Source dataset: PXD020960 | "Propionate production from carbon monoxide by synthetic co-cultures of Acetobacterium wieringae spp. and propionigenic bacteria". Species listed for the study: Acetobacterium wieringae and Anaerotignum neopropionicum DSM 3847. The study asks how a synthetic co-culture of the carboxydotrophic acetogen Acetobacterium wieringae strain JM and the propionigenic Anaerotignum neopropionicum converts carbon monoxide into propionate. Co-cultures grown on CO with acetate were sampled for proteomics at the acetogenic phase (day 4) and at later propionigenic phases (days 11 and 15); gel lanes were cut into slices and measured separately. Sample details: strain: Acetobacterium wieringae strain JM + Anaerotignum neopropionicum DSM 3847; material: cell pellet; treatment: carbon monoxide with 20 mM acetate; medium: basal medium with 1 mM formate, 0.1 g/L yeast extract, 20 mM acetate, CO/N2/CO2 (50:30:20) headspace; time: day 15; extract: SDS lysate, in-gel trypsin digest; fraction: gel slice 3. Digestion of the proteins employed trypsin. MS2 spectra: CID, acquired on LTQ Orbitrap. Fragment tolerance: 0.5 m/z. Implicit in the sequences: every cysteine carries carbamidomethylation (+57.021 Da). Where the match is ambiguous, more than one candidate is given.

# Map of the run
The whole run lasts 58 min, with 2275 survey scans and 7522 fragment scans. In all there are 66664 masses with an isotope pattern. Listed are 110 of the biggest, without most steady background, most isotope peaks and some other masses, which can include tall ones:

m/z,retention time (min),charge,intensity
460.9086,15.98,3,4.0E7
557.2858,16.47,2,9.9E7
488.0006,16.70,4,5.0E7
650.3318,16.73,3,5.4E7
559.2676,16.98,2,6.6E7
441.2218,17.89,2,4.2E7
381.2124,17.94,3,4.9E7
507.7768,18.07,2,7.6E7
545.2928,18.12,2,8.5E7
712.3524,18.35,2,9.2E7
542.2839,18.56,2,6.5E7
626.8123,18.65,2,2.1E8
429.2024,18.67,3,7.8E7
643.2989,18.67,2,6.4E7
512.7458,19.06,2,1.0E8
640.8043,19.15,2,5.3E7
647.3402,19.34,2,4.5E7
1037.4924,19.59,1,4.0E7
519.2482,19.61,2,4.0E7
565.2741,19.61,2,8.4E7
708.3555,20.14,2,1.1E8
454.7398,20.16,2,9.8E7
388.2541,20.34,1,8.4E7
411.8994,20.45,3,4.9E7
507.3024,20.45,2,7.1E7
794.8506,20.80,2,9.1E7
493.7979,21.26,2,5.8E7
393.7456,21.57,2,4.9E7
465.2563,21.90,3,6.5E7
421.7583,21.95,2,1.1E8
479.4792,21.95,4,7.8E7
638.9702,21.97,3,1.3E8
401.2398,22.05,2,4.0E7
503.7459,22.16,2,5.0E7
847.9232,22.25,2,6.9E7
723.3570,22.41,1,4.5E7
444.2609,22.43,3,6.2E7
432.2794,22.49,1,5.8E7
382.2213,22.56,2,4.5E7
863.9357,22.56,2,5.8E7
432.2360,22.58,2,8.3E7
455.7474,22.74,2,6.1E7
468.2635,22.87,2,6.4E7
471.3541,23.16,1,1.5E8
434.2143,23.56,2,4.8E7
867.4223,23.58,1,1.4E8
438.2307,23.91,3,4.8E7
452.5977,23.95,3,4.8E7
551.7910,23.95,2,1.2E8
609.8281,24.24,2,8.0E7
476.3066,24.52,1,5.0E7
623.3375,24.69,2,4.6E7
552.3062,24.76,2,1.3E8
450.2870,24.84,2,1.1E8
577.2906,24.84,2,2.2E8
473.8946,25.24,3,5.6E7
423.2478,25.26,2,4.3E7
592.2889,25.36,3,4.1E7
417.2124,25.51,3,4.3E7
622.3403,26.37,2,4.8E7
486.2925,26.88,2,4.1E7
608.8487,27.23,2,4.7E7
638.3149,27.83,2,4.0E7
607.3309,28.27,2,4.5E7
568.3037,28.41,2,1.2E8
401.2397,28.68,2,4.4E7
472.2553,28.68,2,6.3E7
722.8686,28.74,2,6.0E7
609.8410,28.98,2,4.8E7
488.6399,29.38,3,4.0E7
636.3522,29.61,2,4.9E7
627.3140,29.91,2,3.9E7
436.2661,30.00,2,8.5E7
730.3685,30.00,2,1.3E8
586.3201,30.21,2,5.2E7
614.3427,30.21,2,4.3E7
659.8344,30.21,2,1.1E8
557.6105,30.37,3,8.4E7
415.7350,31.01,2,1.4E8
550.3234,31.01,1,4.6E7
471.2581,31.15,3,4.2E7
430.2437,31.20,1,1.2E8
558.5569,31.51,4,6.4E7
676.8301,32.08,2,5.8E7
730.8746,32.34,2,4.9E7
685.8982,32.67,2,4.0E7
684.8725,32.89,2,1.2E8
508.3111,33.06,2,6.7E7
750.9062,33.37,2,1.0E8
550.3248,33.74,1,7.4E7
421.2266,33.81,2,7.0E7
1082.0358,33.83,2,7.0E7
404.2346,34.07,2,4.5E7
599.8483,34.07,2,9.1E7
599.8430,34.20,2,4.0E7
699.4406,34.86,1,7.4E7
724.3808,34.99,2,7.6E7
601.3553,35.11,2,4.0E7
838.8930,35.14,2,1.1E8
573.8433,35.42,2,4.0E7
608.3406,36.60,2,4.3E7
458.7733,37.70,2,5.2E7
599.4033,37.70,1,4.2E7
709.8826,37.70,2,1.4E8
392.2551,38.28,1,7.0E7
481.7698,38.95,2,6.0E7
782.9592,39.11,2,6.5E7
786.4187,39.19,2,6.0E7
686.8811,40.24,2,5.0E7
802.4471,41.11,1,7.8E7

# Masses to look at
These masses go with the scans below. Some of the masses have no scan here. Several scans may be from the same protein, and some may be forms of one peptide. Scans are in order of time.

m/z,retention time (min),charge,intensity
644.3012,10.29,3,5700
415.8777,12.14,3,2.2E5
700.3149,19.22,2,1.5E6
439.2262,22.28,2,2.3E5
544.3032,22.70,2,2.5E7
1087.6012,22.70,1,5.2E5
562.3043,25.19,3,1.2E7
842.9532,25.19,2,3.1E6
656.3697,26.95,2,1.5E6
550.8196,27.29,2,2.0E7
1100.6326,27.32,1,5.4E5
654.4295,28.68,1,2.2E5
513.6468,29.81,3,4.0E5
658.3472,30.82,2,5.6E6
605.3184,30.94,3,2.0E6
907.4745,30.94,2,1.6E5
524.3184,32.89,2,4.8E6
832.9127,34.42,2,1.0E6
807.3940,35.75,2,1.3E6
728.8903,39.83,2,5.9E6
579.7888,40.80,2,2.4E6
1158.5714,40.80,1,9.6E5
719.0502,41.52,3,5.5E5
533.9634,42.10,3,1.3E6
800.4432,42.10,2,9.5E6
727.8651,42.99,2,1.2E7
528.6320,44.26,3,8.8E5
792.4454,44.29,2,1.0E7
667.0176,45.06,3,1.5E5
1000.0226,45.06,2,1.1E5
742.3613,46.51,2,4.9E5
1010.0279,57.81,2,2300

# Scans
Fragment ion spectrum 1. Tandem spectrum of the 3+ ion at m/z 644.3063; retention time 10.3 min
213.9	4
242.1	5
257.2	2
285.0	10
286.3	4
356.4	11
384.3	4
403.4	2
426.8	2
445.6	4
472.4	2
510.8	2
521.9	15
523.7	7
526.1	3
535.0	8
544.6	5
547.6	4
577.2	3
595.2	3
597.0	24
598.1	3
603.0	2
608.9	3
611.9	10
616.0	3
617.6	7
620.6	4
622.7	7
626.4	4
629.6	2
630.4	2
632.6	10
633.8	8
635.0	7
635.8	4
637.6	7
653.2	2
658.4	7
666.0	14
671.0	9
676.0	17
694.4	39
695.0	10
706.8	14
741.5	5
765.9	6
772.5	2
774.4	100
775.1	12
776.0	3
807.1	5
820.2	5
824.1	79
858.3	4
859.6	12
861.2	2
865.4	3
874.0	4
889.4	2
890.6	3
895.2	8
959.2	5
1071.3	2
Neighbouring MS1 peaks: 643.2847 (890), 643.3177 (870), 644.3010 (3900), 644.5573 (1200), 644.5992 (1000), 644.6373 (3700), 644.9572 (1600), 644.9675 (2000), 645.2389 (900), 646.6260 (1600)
Plausible peptides:
1) AAAAVCGGGGGGRPNM(ox)AQAGGK (prob. 0.99)
From: Alanine--tRNA ligase (alaS_1, A0A136WHM0, Anaerotignum neopropionicum)
Ions assigned: 889.4 y9 | 608.9 y13^2 | 666.0 y15^2 | 694.4 y16^2 | 824.1 y18^2 | 859.6 y19^2 | 597.0 y20^3 | 285.0 b4 | 384.3 b5 | 658.4 b8 | 772.5 b10 | 521.9 b13^2 | 356.4 a5 | 774.4 y17^2 or y8-H2O

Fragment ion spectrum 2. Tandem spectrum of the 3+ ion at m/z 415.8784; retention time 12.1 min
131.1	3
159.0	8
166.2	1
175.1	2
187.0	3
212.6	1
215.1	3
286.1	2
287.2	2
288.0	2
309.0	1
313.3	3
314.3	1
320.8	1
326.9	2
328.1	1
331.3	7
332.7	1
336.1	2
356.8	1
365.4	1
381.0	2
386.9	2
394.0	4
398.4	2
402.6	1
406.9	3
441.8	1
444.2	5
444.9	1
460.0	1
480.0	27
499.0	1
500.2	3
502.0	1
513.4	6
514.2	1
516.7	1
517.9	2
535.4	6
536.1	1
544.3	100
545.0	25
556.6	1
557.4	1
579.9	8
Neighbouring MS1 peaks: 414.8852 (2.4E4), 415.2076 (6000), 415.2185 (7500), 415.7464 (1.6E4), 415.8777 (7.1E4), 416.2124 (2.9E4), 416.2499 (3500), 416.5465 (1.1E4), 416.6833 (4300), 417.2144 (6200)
Plausible peptides:
1) SAEADREAQIR (prob. 0.99)
From: Modulator of FtsH protease HflK (hflK, A0A1F2PEB1, Acetobacterium wieringae)
Ions assigned: 175.1 y1 | 444.2 y7^2 | 544.3 y9^2 | 579.9 y10^2 | 159.0 b2 | 131.1 a2 | 480.0 y8^2 or b9^2

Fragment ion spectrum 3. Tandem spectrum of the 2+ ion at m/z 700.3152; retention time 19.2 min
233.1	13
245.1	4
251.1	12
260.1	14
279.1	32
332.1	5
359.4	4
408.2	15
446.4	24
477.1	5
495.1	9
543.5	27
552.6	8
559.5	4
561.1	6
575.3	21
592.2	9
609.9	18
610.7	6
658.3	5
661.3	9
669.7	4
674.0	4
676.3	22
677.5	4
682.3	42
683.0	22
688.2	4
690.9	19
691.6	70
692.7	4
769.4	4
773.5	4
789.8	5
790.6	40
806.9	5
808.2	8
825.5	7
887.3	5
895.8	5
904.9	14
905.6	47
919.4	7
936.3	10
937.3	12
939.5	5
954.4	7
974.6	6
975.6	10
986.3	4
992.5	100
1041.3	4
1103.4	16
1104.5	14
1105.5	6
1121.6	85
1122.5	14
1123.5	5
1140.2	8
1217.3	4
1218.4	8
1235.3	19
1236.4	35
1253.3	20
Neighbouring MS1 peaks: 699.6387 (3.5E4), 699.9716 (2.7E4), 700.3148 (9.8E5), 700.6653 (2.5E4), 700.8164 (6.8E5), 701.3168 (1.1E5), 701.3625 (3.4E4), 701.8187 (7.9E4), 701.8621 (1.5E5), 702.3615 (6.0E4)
Plausible peptides:
1) YDESDNTESVIK (prob. 0.99)
From: Diguanylate cyclase (FXB42_05900, A0A5D0WQN4, Acetobacterium wieringae)
Ions assigned: 260.1 y2 | 359.4 y3 | 446.4 y4 | 575.3 y5 | 676.3 y6 | 790.6 y7 | 905.6 y8 | 992.5 y9 | 1121.6 y10 | 1236.4 y11 | 279.1 b2 | 408.2 b3 | 495.1 b4 | 825.5 b7 | 954.4 b8 | 1041.3 b9 | 1253.3 b11 | 658.3 y6-H2O | 773.5 y7-NH3 | 887.3 y8-H2O | 1103.4 y10-H2O | 1218.4 y11-H2O | 477.1 b4-H2O | 592.2 b5-H2O | 808.2 b7-NH3 | 936.3 b8-H2O | 937.3 b8-NH3 | 251.1 a2 | 609.9 y11-H2O^2 or b5 | 691.6 p-H2O^2 | 1122.5 y10 M+1

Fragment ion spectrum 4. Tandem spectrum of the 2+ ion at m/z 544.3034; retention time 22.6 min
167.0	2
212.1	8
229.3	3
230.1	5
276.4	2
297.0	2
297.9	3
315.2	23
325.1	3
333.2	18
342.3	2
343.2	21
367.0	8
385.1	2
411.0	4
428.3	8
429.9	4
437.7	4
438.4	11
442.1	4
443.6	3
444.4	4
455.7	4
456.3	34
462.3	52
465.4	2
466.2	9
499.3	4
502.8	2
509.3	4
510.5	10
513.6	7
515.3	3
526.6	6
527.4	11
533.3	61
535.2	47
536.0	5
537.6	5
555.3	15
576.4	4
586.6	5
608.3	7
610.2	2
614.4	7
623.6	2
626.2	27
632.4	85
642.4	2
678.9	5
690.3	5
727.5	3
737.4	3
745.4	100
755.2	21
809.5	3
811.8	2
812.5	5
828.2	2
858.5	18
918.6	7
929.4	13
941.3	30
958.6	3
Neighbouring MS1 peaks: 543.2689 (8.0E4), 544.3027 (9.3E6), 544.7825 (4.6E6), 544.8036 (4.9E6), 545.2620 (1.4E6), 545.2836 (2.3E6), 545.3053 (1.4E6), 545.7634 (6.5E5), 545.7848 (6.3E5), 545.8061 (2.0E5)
Plausible peptides:
1) ASAILVAEGEK (prob. 0.99)
From: Modulator of FtsH protease HflK (hflK, A0A1F2PEB1, Acetobacterium wieringae)
Ions assigned: 333.2 y3 | 462.3 y4 | 533.3 y5 | 632.4 y6 | 745.4 y7 | 858.5 y8 | 929.4 y9 | 230.1 b3 | 343.2 b4 | 456.3 b5 | 555.3 b6 | 626.2 b7 | 755.2 b8 | 812.5 b9 | 941.3 b10 | 515.3 y5-H2O | 614.4 y6-H2O | 212.1 b3-H2O | 325.1 b4-H2O | 438.4 b5-H2O | 608.3 b7-H2O | 737.4 b8-H2O | 315.2 a4 or y3-H2O | 535.2 p-H2O^2

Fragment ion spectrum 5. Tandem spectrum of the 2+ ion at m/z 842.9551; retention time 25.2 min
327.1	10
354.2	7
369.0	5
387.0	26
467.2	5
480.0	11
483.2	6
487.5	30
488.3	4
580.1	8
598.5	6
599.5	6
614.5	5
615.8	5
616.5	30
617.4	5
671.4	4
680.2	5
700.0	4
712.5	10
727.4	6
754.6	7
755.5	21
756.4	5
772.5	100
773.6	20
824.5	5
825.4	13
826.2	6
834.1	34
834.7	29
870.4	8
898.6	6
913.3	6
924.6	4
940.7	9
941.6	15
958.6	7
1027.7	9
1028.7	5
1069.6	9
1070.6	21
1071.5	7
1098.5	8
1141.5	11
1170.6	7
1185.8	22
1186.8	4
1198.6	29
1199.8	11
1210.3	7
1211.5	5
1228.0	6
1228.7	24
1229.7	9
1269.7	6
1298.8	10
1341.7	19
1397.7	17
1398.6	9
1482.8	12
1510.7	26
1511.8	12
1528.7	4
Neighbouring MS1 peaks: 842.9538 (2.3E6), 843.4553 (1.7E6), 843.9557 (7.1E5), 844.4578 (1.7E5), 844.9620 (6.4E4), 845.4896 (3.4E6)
Plausible peptides:
1) AAAILSAEADREAQIR (prob. 0.99)
From: Modulator of FtsH protease HflK (hflK, A0A1F2PEB1, Acetobacterium wieringae)
Ions assigned: 487.5 y4 | 616.5 y5 | 772.5 y6 | 958.6 y8 | 480.0 y8^2 | 327.1 b4 | 727.4 b8 | 913.3 b10 | 1069.6 b11 | 1198.6 b12 | 1269.7 b13 | 1397.7 b14 | 1510.7 b15 | 754.6 y6-H2O | 755.5 y6-NH3 | 870.4 y7-NH3 | 941.6 y8-NH3 | 1070.6 y9-NH3 | 1141.5 y10-NH3 | 1228.7 y11-NH3 | 1341.7 y12-NH3 | 1170.6 a12 | 1482.8 a15 | 580.1 y10^2 or b7-H2O | 834.1 p-H2O^2 | 488.3 y4 M+1 | 617.4 y5 M+1 | 756.4 y6-NH3 M+1 | 773.6 y6 M+1 | 1071.5 y9-NH3 M+1 | 1199.8 b12 M+1 | 1229.7 y11-NH3 M+1 | 1398.6 b14 M+1 | 1511.8 b15 M+1

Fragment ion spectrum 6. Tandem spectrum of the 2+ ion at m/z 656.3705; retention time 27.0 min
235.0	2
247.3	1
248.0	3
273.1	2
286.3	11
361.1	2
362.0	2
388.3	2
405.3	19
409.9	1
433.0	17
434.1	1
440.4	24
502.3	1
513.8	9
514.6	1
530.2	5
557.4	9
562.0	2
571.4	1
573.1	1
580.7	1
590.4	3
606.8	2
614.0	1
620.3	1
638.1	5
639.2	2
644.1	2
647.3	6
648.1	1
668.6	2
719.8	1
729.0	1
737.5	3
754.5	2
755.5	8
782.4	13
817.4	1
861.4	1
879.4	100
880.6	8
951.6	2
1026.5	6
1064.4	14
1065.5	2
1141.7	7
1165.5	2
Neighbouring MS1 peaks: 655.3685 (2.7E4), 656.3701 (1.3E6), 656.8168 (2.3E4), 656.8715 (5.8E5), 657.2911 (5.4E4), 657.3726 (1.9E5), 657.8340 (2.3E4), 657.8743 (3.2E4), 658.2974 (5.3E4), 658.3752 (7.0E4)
Plausible peptides:
1) VADFPPQPVITK (prob. 0.99)
From: Modulator of FtsH protease HflK (hflK, A0A1F2PEB1, Acetobacterium wieringae)
Ions assigned: 248.0 y2 | 557.4 y5 | 782.4 y7 | 879.4 y8 | 440.4 y8^2 | 1026.5 y9 | 513.8 y9^2 | 1141.7 y10 | 286.3 b3 | 433.0 b4 | 530.2 b5 | 755.5 b7 | 1064.4 b10 | 1165.5 b11 | 737.5 b7-H2O | 405.3 a4 | 647.3 p-H2O^2 | 434.1 b4 M+1 | 1065.5 b10 M+1

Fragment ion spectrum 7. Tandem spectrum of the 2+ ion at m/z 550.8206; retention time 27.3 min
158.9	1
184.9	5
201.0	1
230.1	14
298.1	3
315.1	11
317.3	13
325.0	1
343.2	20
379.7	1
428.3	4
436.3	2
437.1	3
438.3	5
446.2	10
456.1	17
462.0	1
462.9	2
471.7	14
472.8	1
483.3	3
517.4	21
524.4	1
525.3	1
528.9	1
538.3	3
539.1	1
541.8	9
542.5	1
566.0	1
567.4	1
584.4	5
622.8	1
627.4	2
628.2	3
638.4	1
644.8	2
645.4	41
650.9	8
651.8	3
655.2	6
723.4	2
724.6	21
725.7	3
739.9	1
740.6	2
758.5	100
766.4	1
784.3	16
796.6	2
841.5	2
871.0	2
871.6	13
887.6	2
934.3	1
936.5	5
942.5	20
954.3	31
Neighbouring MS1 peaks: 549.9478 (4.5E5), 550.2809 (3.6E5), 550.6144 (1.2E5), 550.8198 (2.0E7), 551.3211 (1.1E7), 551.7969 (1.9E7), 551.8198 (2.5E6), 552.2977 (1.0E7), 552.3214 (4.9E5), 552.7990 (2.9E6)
Plausible peptides:
1) SAAILQAEGLK (prob. 0.99)
From: Modulator of FtsH protease HflK (hflK, A0A1F2PEB1, Acetobacterium wieringae)
Ions assigned: 317.3 y3 | 446.2 y4 | 517.4 y5 | 645.4 y6 | 758.5 y7 | 871.6 y8 | 942.5 y9 | 471.7 y9^2 | 230.1 b3 | 343.2 b4 | 456.1 b5 | 584.4 b6 | 655.2 b7 | 784.3 b8 | 841.5 b9 | 954.3 b10 | 628.2 y6-NH3 | 740.6 y7-H2O | 438.3 b5-H2O | 936.5 b10-H2O | 541.8 p-H2O^2

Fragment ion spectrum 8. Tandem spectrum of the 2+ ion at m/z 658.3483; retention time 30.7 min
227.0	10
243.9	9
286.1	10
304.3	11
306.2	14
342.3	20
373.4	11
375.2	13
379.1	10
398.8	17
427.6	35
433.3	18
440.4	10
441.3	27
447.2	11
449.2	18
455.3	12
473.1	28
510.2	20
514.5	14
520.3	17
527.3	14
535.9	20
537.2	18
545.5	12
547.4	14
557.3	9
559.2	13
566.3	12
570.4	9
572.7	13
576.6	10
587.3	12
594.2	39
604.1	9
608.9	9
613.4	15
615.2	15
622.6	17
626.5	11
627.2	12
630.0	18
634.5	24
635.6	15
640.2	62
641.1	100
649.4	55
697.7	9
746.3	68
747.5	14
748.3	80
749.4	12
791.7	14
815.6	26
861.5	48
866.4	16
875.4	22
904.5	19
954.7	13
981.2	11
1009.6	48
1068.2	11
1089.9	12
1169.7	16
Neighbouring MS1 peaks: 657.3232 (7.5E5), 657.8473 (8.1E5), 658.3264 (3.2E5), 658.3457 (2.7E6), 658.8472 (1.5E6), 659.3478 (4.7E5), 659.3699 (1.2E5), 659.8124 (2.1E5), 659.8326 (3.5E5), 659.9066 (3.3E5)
Plausible peptides:
1) ILDIINSNEER (prob. 0.99)
From: Diguanylate cyclase (FXB42_05900, A0A5D0WQN4, Acetobacterium wieringae)
Ions assigned: 304.3 y2 | 433.3 y3 | 547.4 y4 | 634.5 y5 | 748.3 y6 | 861.5 y7 | 545.5 y9^2 | 342.3 b3 | 455.3 b4 | 649.4 p-H2O^2 | 749.4 y6 M+1

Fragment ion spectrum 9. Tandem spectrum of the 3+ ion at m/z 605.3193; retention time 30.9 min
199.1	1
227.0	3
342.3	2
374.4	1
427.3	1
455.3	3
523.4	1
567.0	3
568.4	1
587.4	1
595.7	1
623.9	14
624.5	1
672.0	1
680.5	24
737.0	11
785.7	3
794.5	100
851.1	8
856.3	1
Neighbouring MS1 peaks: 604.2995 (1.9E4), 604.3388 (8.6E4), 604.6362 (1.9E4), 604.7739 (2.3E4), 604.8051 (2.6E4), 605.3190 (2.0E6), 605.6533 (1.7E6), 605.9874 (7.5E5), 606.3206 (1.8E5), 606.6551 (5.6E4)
Compared with scan 8, the neutral mass is about 498.25 Da heavier. Recurring here: scan 8's b3 and b4. Moved by the same mass, divided by the ion's charge: scan 8's y9^2 to 794.5 (y13^2 here).
Plausible peptides:
1) ILDIINSNEERDNLR (prob. 0.99)
From: Diguanylate cyclase (FXB42_05900, A0A5D0WQN4, Acetobacterium wieringae)
Ions assigned: 567.0 y9^2 | 623.9 y10^2 | 680.5 y11^2 | 737.0 y12^2 | 794.5 y13^2 | 851.1 y14^2 | 227.0 b2 | 342.3 b3 | 455.3 b4 | 568.4 b5

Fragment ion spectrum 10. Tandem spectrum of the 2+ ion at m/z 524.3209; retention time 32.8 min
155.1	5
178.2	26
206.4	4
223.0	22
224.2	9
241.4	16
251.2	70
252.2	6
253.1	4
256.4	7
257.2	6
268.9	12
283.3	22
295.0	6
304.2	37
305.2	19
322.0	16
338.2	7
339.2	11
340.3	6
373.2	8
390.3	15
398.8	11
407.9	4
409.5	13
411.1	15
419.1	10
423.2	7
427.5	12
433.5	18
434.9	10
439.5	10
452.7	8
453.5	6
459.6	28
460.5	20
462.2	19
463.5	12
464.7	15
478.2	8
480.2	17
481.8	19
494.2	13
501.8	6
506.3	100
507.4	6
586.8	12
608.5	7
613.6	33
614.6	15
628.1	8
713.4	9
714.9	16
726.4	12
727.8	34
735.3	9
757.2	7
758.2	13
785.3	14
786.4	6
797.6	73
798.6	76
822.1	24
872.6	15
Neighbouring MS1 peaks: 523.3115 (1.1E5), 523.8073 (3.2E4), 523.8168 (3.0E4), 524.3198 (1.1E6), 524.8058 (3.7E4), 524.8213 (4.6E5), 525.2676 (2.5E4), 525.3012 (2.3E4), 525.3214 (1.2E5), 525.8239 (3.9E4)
Plausible peptides:
1) HIAIPIIDR (prob. 0.90)
From: Modulator of FtsH protease HflK (hflK, A0A1F2PEB1, Acetobacterium wieringae)
Ions assigned: 613.6 y5 | 726.4 y6 | 797.6 y7 | 251.2 b2 | 304.2 b3-H2O | 614.6 y5 M+1

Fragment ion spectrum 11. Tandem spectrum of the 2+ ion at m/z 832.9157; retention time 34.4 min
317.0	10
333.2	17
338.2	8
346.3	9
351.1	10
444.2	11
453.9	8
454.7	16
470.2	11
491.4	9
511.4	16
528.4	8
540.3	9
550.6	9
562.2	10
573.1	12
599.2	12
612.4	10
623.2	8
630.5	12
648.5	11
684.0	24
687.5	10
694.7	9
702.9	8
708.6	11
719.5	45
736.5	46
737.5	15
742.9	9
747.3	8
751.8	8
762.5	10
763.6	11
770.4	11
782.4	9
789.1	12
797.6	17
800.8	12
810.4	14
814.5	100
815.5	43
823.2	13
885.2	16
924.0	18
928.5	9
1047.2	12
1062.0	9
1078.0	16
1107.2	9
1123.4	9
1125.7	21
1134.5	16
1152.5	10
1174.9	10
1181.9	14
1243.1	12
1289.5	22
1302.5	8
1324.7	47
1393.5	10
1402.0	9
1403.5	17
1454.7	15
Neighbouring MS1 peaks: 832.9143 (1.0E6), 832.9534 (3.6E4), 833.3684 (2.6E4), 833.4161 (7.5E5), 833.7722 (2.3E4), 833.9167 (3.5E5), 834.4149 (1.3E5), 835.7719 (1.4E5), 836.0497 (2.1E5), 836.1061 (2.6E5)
Plausible peptides:
1) NIIGDM(ox)ELDATLTSR (prob. 0.99)
From: Modulator of FtsH protease HflK (hflK, A0A1F2PEB1, Acetobacterium wieringae)
Ions assigned: 648.5 y6 | 763.6 y7 | 1152.5 y10 | 1324.7 y12 | 719.5 y13^2 | 1302.5 b12 | 1403.5 b13 | 1134.5 y10-H2O

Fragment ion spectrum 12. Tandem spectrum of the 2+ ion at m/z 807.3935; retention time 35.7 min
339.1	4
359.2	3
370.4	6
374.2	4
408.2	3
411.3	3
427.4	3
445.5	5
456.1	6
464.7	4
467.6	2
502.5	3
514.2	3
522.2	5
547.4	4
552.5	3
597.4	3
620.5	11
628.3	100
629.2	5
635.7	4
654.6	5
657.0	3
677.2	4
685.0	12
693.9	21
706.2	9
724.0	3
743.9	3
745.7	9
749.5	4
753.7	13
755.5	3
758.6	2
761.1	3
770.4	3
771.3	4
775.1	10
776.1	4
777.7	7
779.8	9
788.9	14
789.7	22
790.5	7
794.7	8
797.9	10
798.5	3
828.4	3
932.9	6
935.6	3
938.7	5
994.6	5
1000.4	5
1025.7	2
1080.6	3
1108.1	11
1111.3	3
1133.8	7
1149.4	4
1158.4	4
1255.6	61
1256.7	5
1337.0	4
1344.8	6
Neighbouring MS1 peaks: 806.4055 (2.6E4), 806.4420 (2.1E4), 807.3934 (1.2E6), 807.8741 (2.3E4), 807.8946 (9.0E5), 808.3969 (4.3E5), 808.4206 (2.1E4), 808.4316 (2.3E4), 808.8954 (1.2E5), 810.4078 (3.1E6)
Plausible peptides:
1) NIMPPEAIQNAMER (prob. 0.65)
From: Modulator of FtsH protease HflK (hflK, A0A1F2PEB1, Acetobacterium wieringae), if the peptide is right
Ions assigned: 620.5 y5 | 1255.6 y11 | 628.3 y11^2 | 693.9 y12^2 | 359.2 b3 | 753.7 b7 | 994.6 b9 | 685.0 y12-H2O^2 | 1080.6 a10 | 1256.7 y11 M+1

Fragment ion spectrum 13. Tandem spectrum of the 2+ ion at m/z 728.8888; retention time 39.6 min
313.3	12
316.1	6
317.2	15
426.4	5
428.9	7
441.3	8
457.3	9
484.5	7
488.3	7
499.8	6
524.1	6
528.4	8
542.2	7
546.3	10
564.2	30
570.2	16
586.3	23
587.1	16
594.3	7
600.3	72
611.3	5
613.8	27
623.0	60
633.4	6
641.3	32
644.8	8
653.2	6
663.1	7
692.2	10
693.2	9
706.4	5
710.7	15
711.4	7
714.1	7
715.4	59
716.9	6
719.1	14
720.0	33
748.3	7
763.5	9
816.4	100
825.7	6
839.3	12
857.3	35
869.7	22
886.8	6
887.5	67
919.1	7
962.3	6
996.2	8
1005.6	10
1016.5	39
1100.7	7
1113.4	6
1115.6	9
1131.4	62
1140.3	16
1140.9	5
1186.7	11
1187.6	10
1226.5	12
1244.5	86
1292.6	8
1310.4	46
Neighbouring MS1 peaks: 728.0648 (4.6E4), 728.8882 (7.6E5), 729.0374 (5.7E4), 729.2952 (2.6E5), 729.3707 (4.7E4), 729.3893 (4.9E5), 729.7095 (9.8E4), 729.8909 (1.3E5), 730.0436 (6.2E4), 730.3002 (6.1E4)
Plausible peptides:
1) VILDEATDPWGIK (prob. 0.99)
From: Modulator of FtsH protease HflK (hflK, A0A1F2PEB1, Acetobacterium wieringae)
Ions assigned: 317.2 y3 | 600.3 y5 | 715.4 y6 | 816.4 y7 | 887.5 y8 | 1016.5 y9 | 1131.4 y10 | 1244.5 y11 | 623.0 y11^2 | 441.3 b4 | 570.2 b5 | 641.3 b6 | 857.3 b8 | 499.8 y9-H2O^2 | 1113.4 y10-H2O | 1226.5 y11-H2O | 613.8 y11-H2O^2 | 839.3 b8-H2O | 1292.6 b12-H2O | 542.2 a5 | 720.0 p-H2O^2

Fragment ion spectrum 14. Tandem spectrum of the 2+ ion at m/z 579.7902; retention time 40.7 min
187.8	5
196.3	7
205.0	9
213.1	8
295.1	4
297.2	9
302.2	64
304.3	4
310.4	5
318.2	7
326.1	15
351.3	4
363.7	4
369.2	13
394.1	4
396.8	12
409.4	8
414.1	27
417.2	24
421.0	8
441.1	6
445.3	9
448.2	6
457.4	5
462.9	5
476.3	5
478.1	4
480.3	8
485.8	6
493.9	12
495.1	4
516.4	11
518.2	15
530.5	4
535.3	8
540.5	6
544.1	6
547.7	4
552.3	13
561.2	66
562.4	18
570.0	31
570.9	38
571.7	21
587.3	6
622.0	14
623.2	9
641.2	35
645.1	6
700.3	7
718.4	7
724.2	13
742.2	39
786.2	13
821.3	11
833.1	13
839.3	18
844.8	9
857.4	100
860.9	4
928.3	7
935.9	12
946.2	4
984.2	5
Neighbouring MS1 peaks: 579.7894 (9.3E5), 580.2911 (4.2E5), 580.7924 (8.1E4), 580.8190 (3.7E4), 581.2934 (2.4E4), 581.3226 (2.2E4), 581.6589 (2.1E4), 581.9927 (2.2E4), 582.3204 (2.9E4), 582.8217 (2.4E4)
Against scan 13, the neutral mass is about 298.20 Da lighter. Shared peaks include scan 13's b4, b6 and b8. Shifted by that mass: scan 13's y5 to 302.2 (y2 here), y6 to 417.2 (y3 here), y7 to 518.2 (y4 here), y9 to 718.4 (y6 here), y10 to 833.1 (y7 here).
Plausible peptides:
1) VILDEATDPW (prob. 0.99)
From: Modulator of FtsH protease HflK (hflK, A0A1F2PEB1, Acetobacterium wieringae)
Ions assigned: 205.0 y1 | 302.2 y2 | 417.2 y3 | 518.2 y4 | 718.4 y6 | 833.1 y7 | 946.2 y8 | 213.1 b2 | 326.1 b3 | 441.1 b4 | 641.2 b6 | 742.2 b7 | 857.4 b8 | 700.3 y6-H2O | 928.3 y8-H2O | 552.3 b5-H2O | 724.2 b7-H2O | 839.3 b8-H2O | 570.9 p-H2O^2

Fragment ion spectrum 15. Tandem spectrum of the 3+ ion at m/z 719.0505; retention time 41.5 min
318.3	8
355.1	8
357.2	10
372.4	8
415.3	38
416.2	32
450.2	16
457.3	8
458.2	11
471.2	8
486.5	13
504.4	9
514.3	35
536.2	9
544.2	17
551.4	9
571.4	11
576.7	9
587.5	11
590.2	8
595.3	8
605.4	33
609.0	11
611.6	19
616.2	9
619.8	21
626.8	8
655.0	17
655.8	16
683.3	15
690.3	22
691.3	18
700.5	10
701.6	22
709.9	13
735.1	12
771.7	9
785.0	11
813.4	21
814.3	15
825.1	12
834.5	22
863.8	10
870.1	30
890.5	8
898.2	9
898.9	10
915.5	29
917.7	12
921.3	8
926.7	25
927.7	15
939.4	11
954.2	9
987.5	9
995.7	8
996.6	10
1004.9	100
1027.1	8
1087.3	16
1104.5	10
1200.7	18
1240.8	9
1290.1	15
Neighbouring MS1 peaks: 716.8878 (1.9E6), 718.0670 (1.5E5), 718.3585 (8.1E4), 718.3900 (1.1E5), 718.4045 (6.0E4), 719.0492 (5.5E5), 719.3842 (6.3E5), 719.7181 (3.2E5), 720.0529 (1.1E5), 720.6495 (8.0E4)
Plausible peptides:
1) RAEGEAEAIITVQEAVANGVK (prob. 0.99)
From: Modulator of FtsH protease HflK (hflK, A0A1F2PEB1, Acetobacterium wieringae)
Ions assigned: 915.5 y9 | 458.2 y9^2 | 771.7 y15^2 | 357.2 b3 | 372.4 b7^2 | 571.4 b11^2 | 1240.8 b12 | 785.0 b15^2 | 834.5 b16^2 | 870.1 b17^2 | 1004.9 b20^2 | 471.2 y5-NH3

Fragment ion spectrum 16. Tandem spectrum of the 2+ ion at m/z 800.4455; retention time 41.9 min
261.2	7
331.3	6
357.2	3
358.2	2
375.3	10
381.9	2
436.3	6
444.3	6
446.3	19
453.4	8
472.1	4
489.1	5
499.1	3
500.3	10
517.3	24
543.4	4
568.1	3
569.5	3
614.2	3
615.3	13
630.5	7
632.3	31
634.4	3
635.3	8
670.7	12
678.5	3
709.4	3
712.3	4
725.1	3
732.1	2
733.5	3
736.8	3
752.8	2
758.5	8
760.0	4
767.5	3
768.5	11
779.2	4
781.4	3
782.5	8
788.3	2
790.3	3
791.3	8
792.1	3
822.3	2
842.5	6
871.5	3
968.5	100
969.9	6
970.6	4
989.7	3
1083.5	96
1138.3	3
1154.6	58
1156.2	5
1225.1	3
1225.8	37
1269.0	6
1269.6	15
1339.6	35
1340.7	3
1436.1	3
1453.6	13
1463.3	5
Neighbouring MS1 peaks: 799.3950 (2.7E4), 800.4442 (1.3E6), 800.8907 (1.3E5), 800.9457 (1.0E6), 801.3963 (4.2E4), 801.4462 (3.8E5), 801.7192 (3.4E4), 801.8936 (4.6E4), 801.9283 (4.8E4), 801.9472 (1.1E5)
Plausible peptides:
1) M(ox)LNAADPIQSVIALK (prob. 0.99)
From: Modulator of FtsH protease HflK (hflK, A0A1F2PEB1, Acetobacterium wieringae)
Ions assigned: 331.3 y3 | 444.3 y4 | 543.4 y5 | 630.5 y6 | 758.5 y7 | 871.5 y8 | 436.3 y8^2 | 968.5 y9 | 1083.5 y10 | 1154.6 y11 | 1225.8 y12 | 1339.6 y13 | 670.7 y13^2 | 261.2 b2 | 375.3 b3 | 446.3 b4 | 517.3 b5 | 632.3 b6 | 842.5 b8 | 970.6 b9 | 1269.6 b12 | 1453.6 b14 | 357.2 b3-H2O | 500.3 b5-NH3 | 614.2 b6-H2O | 615.3 b6-NH3 | 712.3 b7-NH3

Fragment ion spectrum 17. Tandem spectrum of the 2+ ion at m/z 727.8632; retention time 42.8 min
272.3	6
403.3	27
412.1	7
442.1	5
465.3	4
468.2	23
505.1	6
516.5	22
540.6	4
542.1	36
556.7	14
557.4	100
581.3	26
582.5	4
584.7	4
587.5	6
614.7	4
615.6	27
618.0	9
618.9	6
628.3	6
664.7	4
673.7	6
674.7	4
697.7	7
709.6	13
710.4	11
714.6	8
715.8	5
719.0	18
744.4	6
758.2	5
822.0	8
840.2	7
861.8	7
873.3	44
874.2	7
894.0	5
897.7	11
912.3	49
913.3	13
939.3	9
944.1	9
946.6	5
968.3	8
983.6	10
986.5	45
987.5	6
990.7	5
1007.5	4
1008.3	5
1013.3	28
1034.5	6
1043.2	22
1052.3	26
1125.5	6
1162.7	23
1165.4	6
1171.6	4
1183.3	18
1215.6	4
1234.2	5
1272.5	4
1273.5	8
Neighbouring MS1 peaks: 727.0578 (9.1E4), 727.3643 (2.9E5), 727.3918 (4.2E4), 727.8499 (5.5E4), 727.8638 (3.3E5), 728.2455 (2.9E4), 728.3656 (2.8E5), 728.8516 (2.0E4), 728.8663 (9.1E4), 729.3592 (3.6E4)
Plausible peptides:
1) YEGDEFVVLMPR (prob. 0.90)
From: Diguanylate cyclase (FXB42_05900, A0A5D0WQN4, Acetobacterium wieringae)
Ions assigned: 272.3 y2 | 403.3 y3 | 516.5 y4 | 615.6 y5 | 714.6 y6 | 990.7 y8 | 1162.7 y10 | 465.3 b4 | 840.2 b7 | 939.3 b8 | 1052.3 b9 | 1273.5 y11-H2O | 1034.5 b9-H2O | 719.0 p-H2O^2 | 715.8 y6 M+1

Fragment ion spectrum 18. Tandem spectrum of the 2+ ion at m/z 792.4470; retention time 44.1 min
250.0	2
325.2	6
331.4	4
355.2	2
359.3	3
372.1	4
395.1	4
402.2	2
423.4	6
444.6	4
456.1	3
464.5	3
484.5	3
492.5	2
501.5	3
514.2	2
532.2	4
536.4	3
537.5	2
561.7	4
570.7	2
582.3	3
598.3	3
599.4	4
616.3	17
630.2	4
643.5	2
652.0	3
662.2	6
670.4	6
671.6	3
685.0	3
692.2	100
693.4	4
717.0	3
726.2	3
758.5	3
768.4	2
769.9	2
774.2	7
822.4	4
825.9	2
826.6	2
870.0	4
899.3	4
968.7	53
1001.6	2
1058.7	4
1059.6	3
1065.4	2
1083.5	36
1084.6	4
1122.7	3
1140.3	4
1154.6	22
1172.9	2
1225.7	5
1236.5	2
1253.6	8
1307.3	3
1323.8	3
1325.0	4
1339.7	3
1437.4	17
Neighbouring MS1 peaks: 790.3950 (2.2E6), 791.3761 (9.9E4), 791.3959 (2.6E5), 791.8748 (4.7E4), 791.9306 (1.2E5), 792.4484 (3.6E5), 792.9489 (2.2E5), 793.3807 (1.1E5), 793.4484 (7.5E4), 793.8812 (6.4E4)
Compared with scan 16, this peptide measures about 16.00 Da lighter. Recurring here: that scan's y6, y7, y9, y10, y11, y13 and y13^2. Moved by the same mass: that scan's b3 to 359.3, b6 to 616.3, b12 to 1253.6, b14 to 1437.4.
Plausible peptides:
1) MLNAADPIQSVIALK (prob. 0.99)
From: Modulator of FtsH protease HflK (hflK, A0A1F2PEB1, Acetobacterium wieringae)
Ions assigned: 630.2 y6 | 758.5 y7 | 968.7 y9 | 1083.5 y10 | 1154.6 y11 | 1339.7 y13 | 670.4 y13^2 | 359.3 b3 | 616.3 b6 | 1253.6 b12 | 1437.4 b14 | 598.3 b6-H2O | 599.4 b6-NH3 | 1236.5 b12-NH3 | 402.2 a4 | 1084.6 y10 M+1

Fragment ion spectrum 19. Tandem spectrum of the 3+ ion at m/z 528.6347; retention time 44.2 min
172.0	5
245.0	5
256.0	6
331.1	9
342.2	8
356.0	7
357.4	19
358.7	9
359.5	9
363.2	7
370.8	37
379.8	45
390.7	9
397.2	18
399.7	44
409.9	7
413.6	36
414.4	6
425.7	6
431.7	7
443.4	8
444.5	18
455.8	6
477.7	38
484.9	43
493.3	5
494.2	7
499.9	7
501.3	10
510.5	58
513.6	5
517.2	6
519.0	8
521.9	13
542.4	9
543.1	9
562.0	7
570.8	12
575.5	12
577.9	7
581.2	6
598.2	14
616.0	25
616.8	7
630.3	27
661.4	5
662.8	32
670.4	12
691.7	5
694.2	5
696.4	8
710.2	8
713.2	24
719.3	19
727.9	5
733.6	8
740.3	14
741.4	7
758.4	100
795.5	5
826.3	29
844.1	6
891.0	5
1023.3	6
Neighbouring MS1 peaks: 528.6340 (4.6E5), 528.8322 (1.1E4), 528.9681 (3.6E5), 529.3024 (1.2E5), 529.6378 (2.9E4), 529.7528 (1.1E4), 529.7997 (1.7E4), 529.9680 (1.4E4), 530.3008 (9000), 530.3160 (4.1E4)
The same neutral mass as scan 18, at another charge and at about the same time. Shared peaks include scan 18's b6, y6, y7 and y13^2.
Plausible peptides:
1) MLNAADPIQSVIALK (prob. 0.99)
From: Modulator of FtsH protease HflK (hflK, A0A1F2PEB1, Acetobacterium wieringae)
Ions assigned: 543.1 y5 | 630.3 y6 | 758.4 y7 | 379.8 y7^2 | 484.9 y9^2 | 542.4 y10^2 | 577.9 y11^2 | 670.4 y13^2 | 245.0 b2 | 501.3 b5 | 616.0 b6 | 713.2 b7 | 357.4 b7^2 | 826.3 b8 | 413.6 b8^2 | 477.7 b9^2 | 570.8 b11^2 | 662.8 b13^2 | 719.3 b14^2 | 370.8 y7-H2O^2 | 598.2 b6-H2O | 331.1 y3 or a3

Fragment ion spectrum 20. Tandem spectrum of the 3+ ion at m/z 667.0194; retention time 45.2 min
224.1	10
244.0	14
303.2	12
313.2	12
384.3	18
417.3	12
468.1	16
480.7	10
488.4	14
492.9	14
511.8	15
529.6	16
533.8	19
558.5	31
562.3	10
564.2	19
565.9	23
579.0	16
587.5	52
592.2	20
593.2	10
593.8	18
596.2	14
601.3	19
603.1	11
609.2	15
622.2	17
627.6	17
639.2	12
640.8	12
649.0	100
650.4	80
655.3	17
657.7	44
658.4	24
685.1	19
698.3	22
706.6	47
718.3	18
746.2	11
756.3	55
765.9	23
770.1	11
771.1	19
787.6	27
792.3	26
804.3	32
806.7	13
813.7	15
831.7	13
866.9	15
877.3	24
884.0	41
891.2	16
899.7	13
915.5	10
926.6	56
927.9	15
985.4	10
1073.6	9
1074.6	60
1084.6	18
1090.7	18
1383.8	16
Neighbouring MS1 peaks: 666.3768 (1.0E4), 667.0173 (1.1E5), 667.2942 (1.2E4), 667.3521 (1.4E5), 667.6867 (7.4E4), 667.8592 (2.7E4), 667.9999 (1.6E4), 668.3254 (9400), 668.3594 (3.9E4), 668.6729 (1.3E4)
Relative to scan 15, this peptide measures about 156.09 Da lighter. Recurring here: that scan's y9. Shifted by that mass, divided by the ion's charge: that scan's b12 to 1084.6 (b11 here), b16^2 to 756.3 (b15^2 here), b17^2 to 792.3 (b16^2 here).
Plausible peptides:
1) AEGEAEAIITVQEAVANGVK (prob. 0.99)
From: Modulator of FtsH protease HflK (hflK, A0A1F2PEB1, Acetobacterium wieringae)
Ions assigned: 303.2 y3 | 417.3 y4 | 488.4 y5 | 587.5 y6 | 787.6 y8 | 915.5 y9 | 558.5 y11^2 | 985.4 b10 | 1084.6 b11 | 756.3 b15^2 | 792.3 b16^2 | 533.8 b11-H2O^2 | 658.4 y7 or b7 | 706.6 b14^2 or y14^2

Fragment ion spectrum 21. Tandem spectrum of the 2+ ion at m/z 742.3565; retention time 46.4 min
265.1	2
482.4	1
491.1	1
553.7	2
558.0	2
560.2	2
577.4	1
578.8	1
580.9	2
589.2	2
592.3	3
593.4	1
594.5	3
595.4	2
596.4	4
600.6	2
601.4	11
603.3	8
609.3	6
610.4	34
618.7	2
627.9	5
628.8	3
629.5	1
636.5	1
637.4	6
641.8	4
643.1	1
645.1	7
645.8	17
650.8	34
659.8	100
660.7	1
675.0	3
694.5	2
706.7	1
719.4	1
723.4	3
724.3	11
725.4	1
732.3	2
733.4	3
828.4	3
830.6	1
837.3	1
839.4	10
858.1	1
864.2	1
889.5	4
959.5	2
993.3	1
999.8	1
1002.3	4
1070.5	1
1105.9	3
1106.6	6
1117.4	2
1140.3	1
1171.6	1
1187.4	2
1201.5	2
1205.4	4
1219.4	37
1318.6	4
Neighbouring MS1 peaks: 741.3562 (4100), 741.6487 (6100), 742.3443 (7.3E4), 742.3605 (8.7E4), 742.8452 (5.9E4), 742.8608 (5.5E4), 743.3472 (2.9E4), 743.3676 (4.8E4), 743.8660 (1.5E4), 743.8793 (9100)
Plausible peptides:
1) TM(ox)LETTHEFLVF (prob. 0.98)
From: Diguanylate cyclase (FXB42_05900, A0A5D0WQN4, Acetobacterium wieringae)
Ions assigned: 592.3 b5 | 1106.6 b9 | 1219.4 b10 | 610.4 b10^2 | 1318.6 b11 | 659.8 b11^2 | 637.4 y5-NH3 | 609.3 y10-H2O^2 | 1201.5 b10-H2O | 601.4 b10-H2O^2 | 650.8 b11-H2O^2 | 733.4 p-H2O^2

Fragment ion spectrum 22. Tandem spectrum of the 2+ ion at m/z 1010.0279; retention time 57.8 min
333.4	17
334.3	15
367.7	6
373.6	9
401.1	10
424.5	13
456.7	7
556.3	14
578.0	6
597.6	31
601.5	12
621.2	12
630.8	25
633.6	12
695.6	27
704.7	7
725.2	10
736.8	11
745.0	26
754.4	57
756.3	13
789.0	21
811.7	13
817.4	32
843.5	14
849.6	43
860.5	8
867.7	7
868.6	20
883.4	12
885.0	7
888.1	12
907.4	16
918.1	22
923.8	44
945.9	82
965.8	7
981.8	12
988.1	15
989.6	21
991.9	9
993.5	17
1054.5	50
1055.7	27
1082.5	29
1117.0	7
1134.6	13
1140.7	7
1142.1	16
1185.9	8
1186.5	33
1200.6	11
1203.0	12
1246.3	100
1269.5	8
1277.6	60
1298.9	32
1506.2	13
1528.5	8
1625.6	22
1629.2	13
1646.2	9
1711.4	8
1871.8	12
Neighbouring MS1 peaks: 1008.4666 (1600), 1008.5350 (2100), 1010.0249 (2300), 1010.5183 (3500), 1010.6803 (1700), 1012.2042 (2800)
Plausible peptides: none found

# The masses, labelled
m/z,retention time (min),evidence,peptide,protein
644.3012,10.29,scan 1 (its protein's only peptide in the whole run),AAAAVCGGGGGGRPNM(ox)AQAGGK,Alanine--tRNA ligase (A0A136WHM0) (rests on one peptide)
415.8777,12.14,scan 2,SAEADREAQIR,hflK
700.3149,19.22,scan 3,YDESDNTESVIK,Diguanylate cyclase (A0A5D0WQN4)
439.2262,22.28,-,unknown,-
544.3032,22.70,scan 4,ASAILVAEGEK,hflK
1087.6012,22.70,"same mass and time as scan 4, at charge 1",ASAILVAEGEK,hflK
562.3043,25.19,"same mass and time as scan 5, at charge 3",AAAILSAEADREAQIR,hflK
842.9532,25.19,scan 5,AAAILSAEADREAQIR,hflK
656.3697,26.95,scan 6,VADFPPQPVITK,hflK
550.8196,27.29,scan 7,SAAILQAEGLK,hflK
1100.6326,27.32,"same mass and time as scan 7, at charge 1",SAAILQAEGLK,hflK
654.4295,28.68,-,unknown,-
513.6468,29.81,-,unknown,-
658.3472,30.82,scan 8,ILDIINSNEER,Diguanylate cyclase (A0A5D0WQN4)
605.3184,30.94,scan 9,ILDIINSNEERDNLR,Diguanylate cyclase (A0A5D0WQN4)
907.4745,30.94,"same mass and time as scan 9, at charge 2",ILDIINSNEERDNLR,Diguanylate cyclase (A0A5D0WQN4)
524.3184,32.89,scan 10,HIAIPIIDR,hflK
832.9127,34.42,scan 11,NIIGDM(ox)ELDATLTSR,hflK
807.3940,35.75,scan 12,NIMPPEAIQNAMER (uncertain),"hflK, if the peptide is right"
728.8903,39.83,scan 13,VILDEATDPWGIK,hflK
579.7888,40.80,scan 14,VILDEATDPW,hflK
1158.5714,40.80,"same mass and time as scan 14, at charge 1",VILDEATDPW,hflK
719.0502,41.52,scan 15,RAEGEAEAIITVQEAVANGVK,hflK
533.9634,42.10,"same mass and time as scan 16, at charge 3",M(ox)LNAADPIQSVIALK,hflK
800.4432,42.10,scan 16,M(ox)LNAADPIQSVIALK,hflK
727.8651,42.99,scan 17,YEGDEFVVLMPR,Diguanylate cyclase (A0A5D0WQN4)
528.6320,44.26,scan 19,MLNAADPIQSVIALK,hflK
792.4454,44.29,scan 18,MLNAADPIQSVIALK,hflK
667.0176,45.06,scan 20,AEGEAEAIITVQEAVANGVK,hflK
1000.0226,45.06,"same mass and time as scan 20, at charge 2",AEGEAEAIITVQEAVANGVK,hflK
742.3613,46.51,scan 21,TM(ox)LETTHEFLVF,Diguanylate cyclase (A0A5D0WQN4)
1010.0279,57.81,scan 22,unknown,-

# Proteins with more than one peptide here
- Scans 2, 4, 5, 6, 7, 10, 11, 13, 14, 15, 16, 18, 19 and 20: 12 peptides of Modulator of FtsH protease HflK (hflK, A0A1F2PEB1, Acetobacterium wieringae). These scans cover residues 48-56, 67-78, 120-134, 143-155 and 196-269 of its 317 residues. Scan 12 may belong here too.
- Scans 3, 8, 9, 17 and 21: 5 peptides of Diguanylate cyclase (FXB42_05900, A0A5D0WQN4, Acetobacterium wieringae). These scans cover residues 46-57, 90-104, 256-267 and 304-315 of its 330 residues.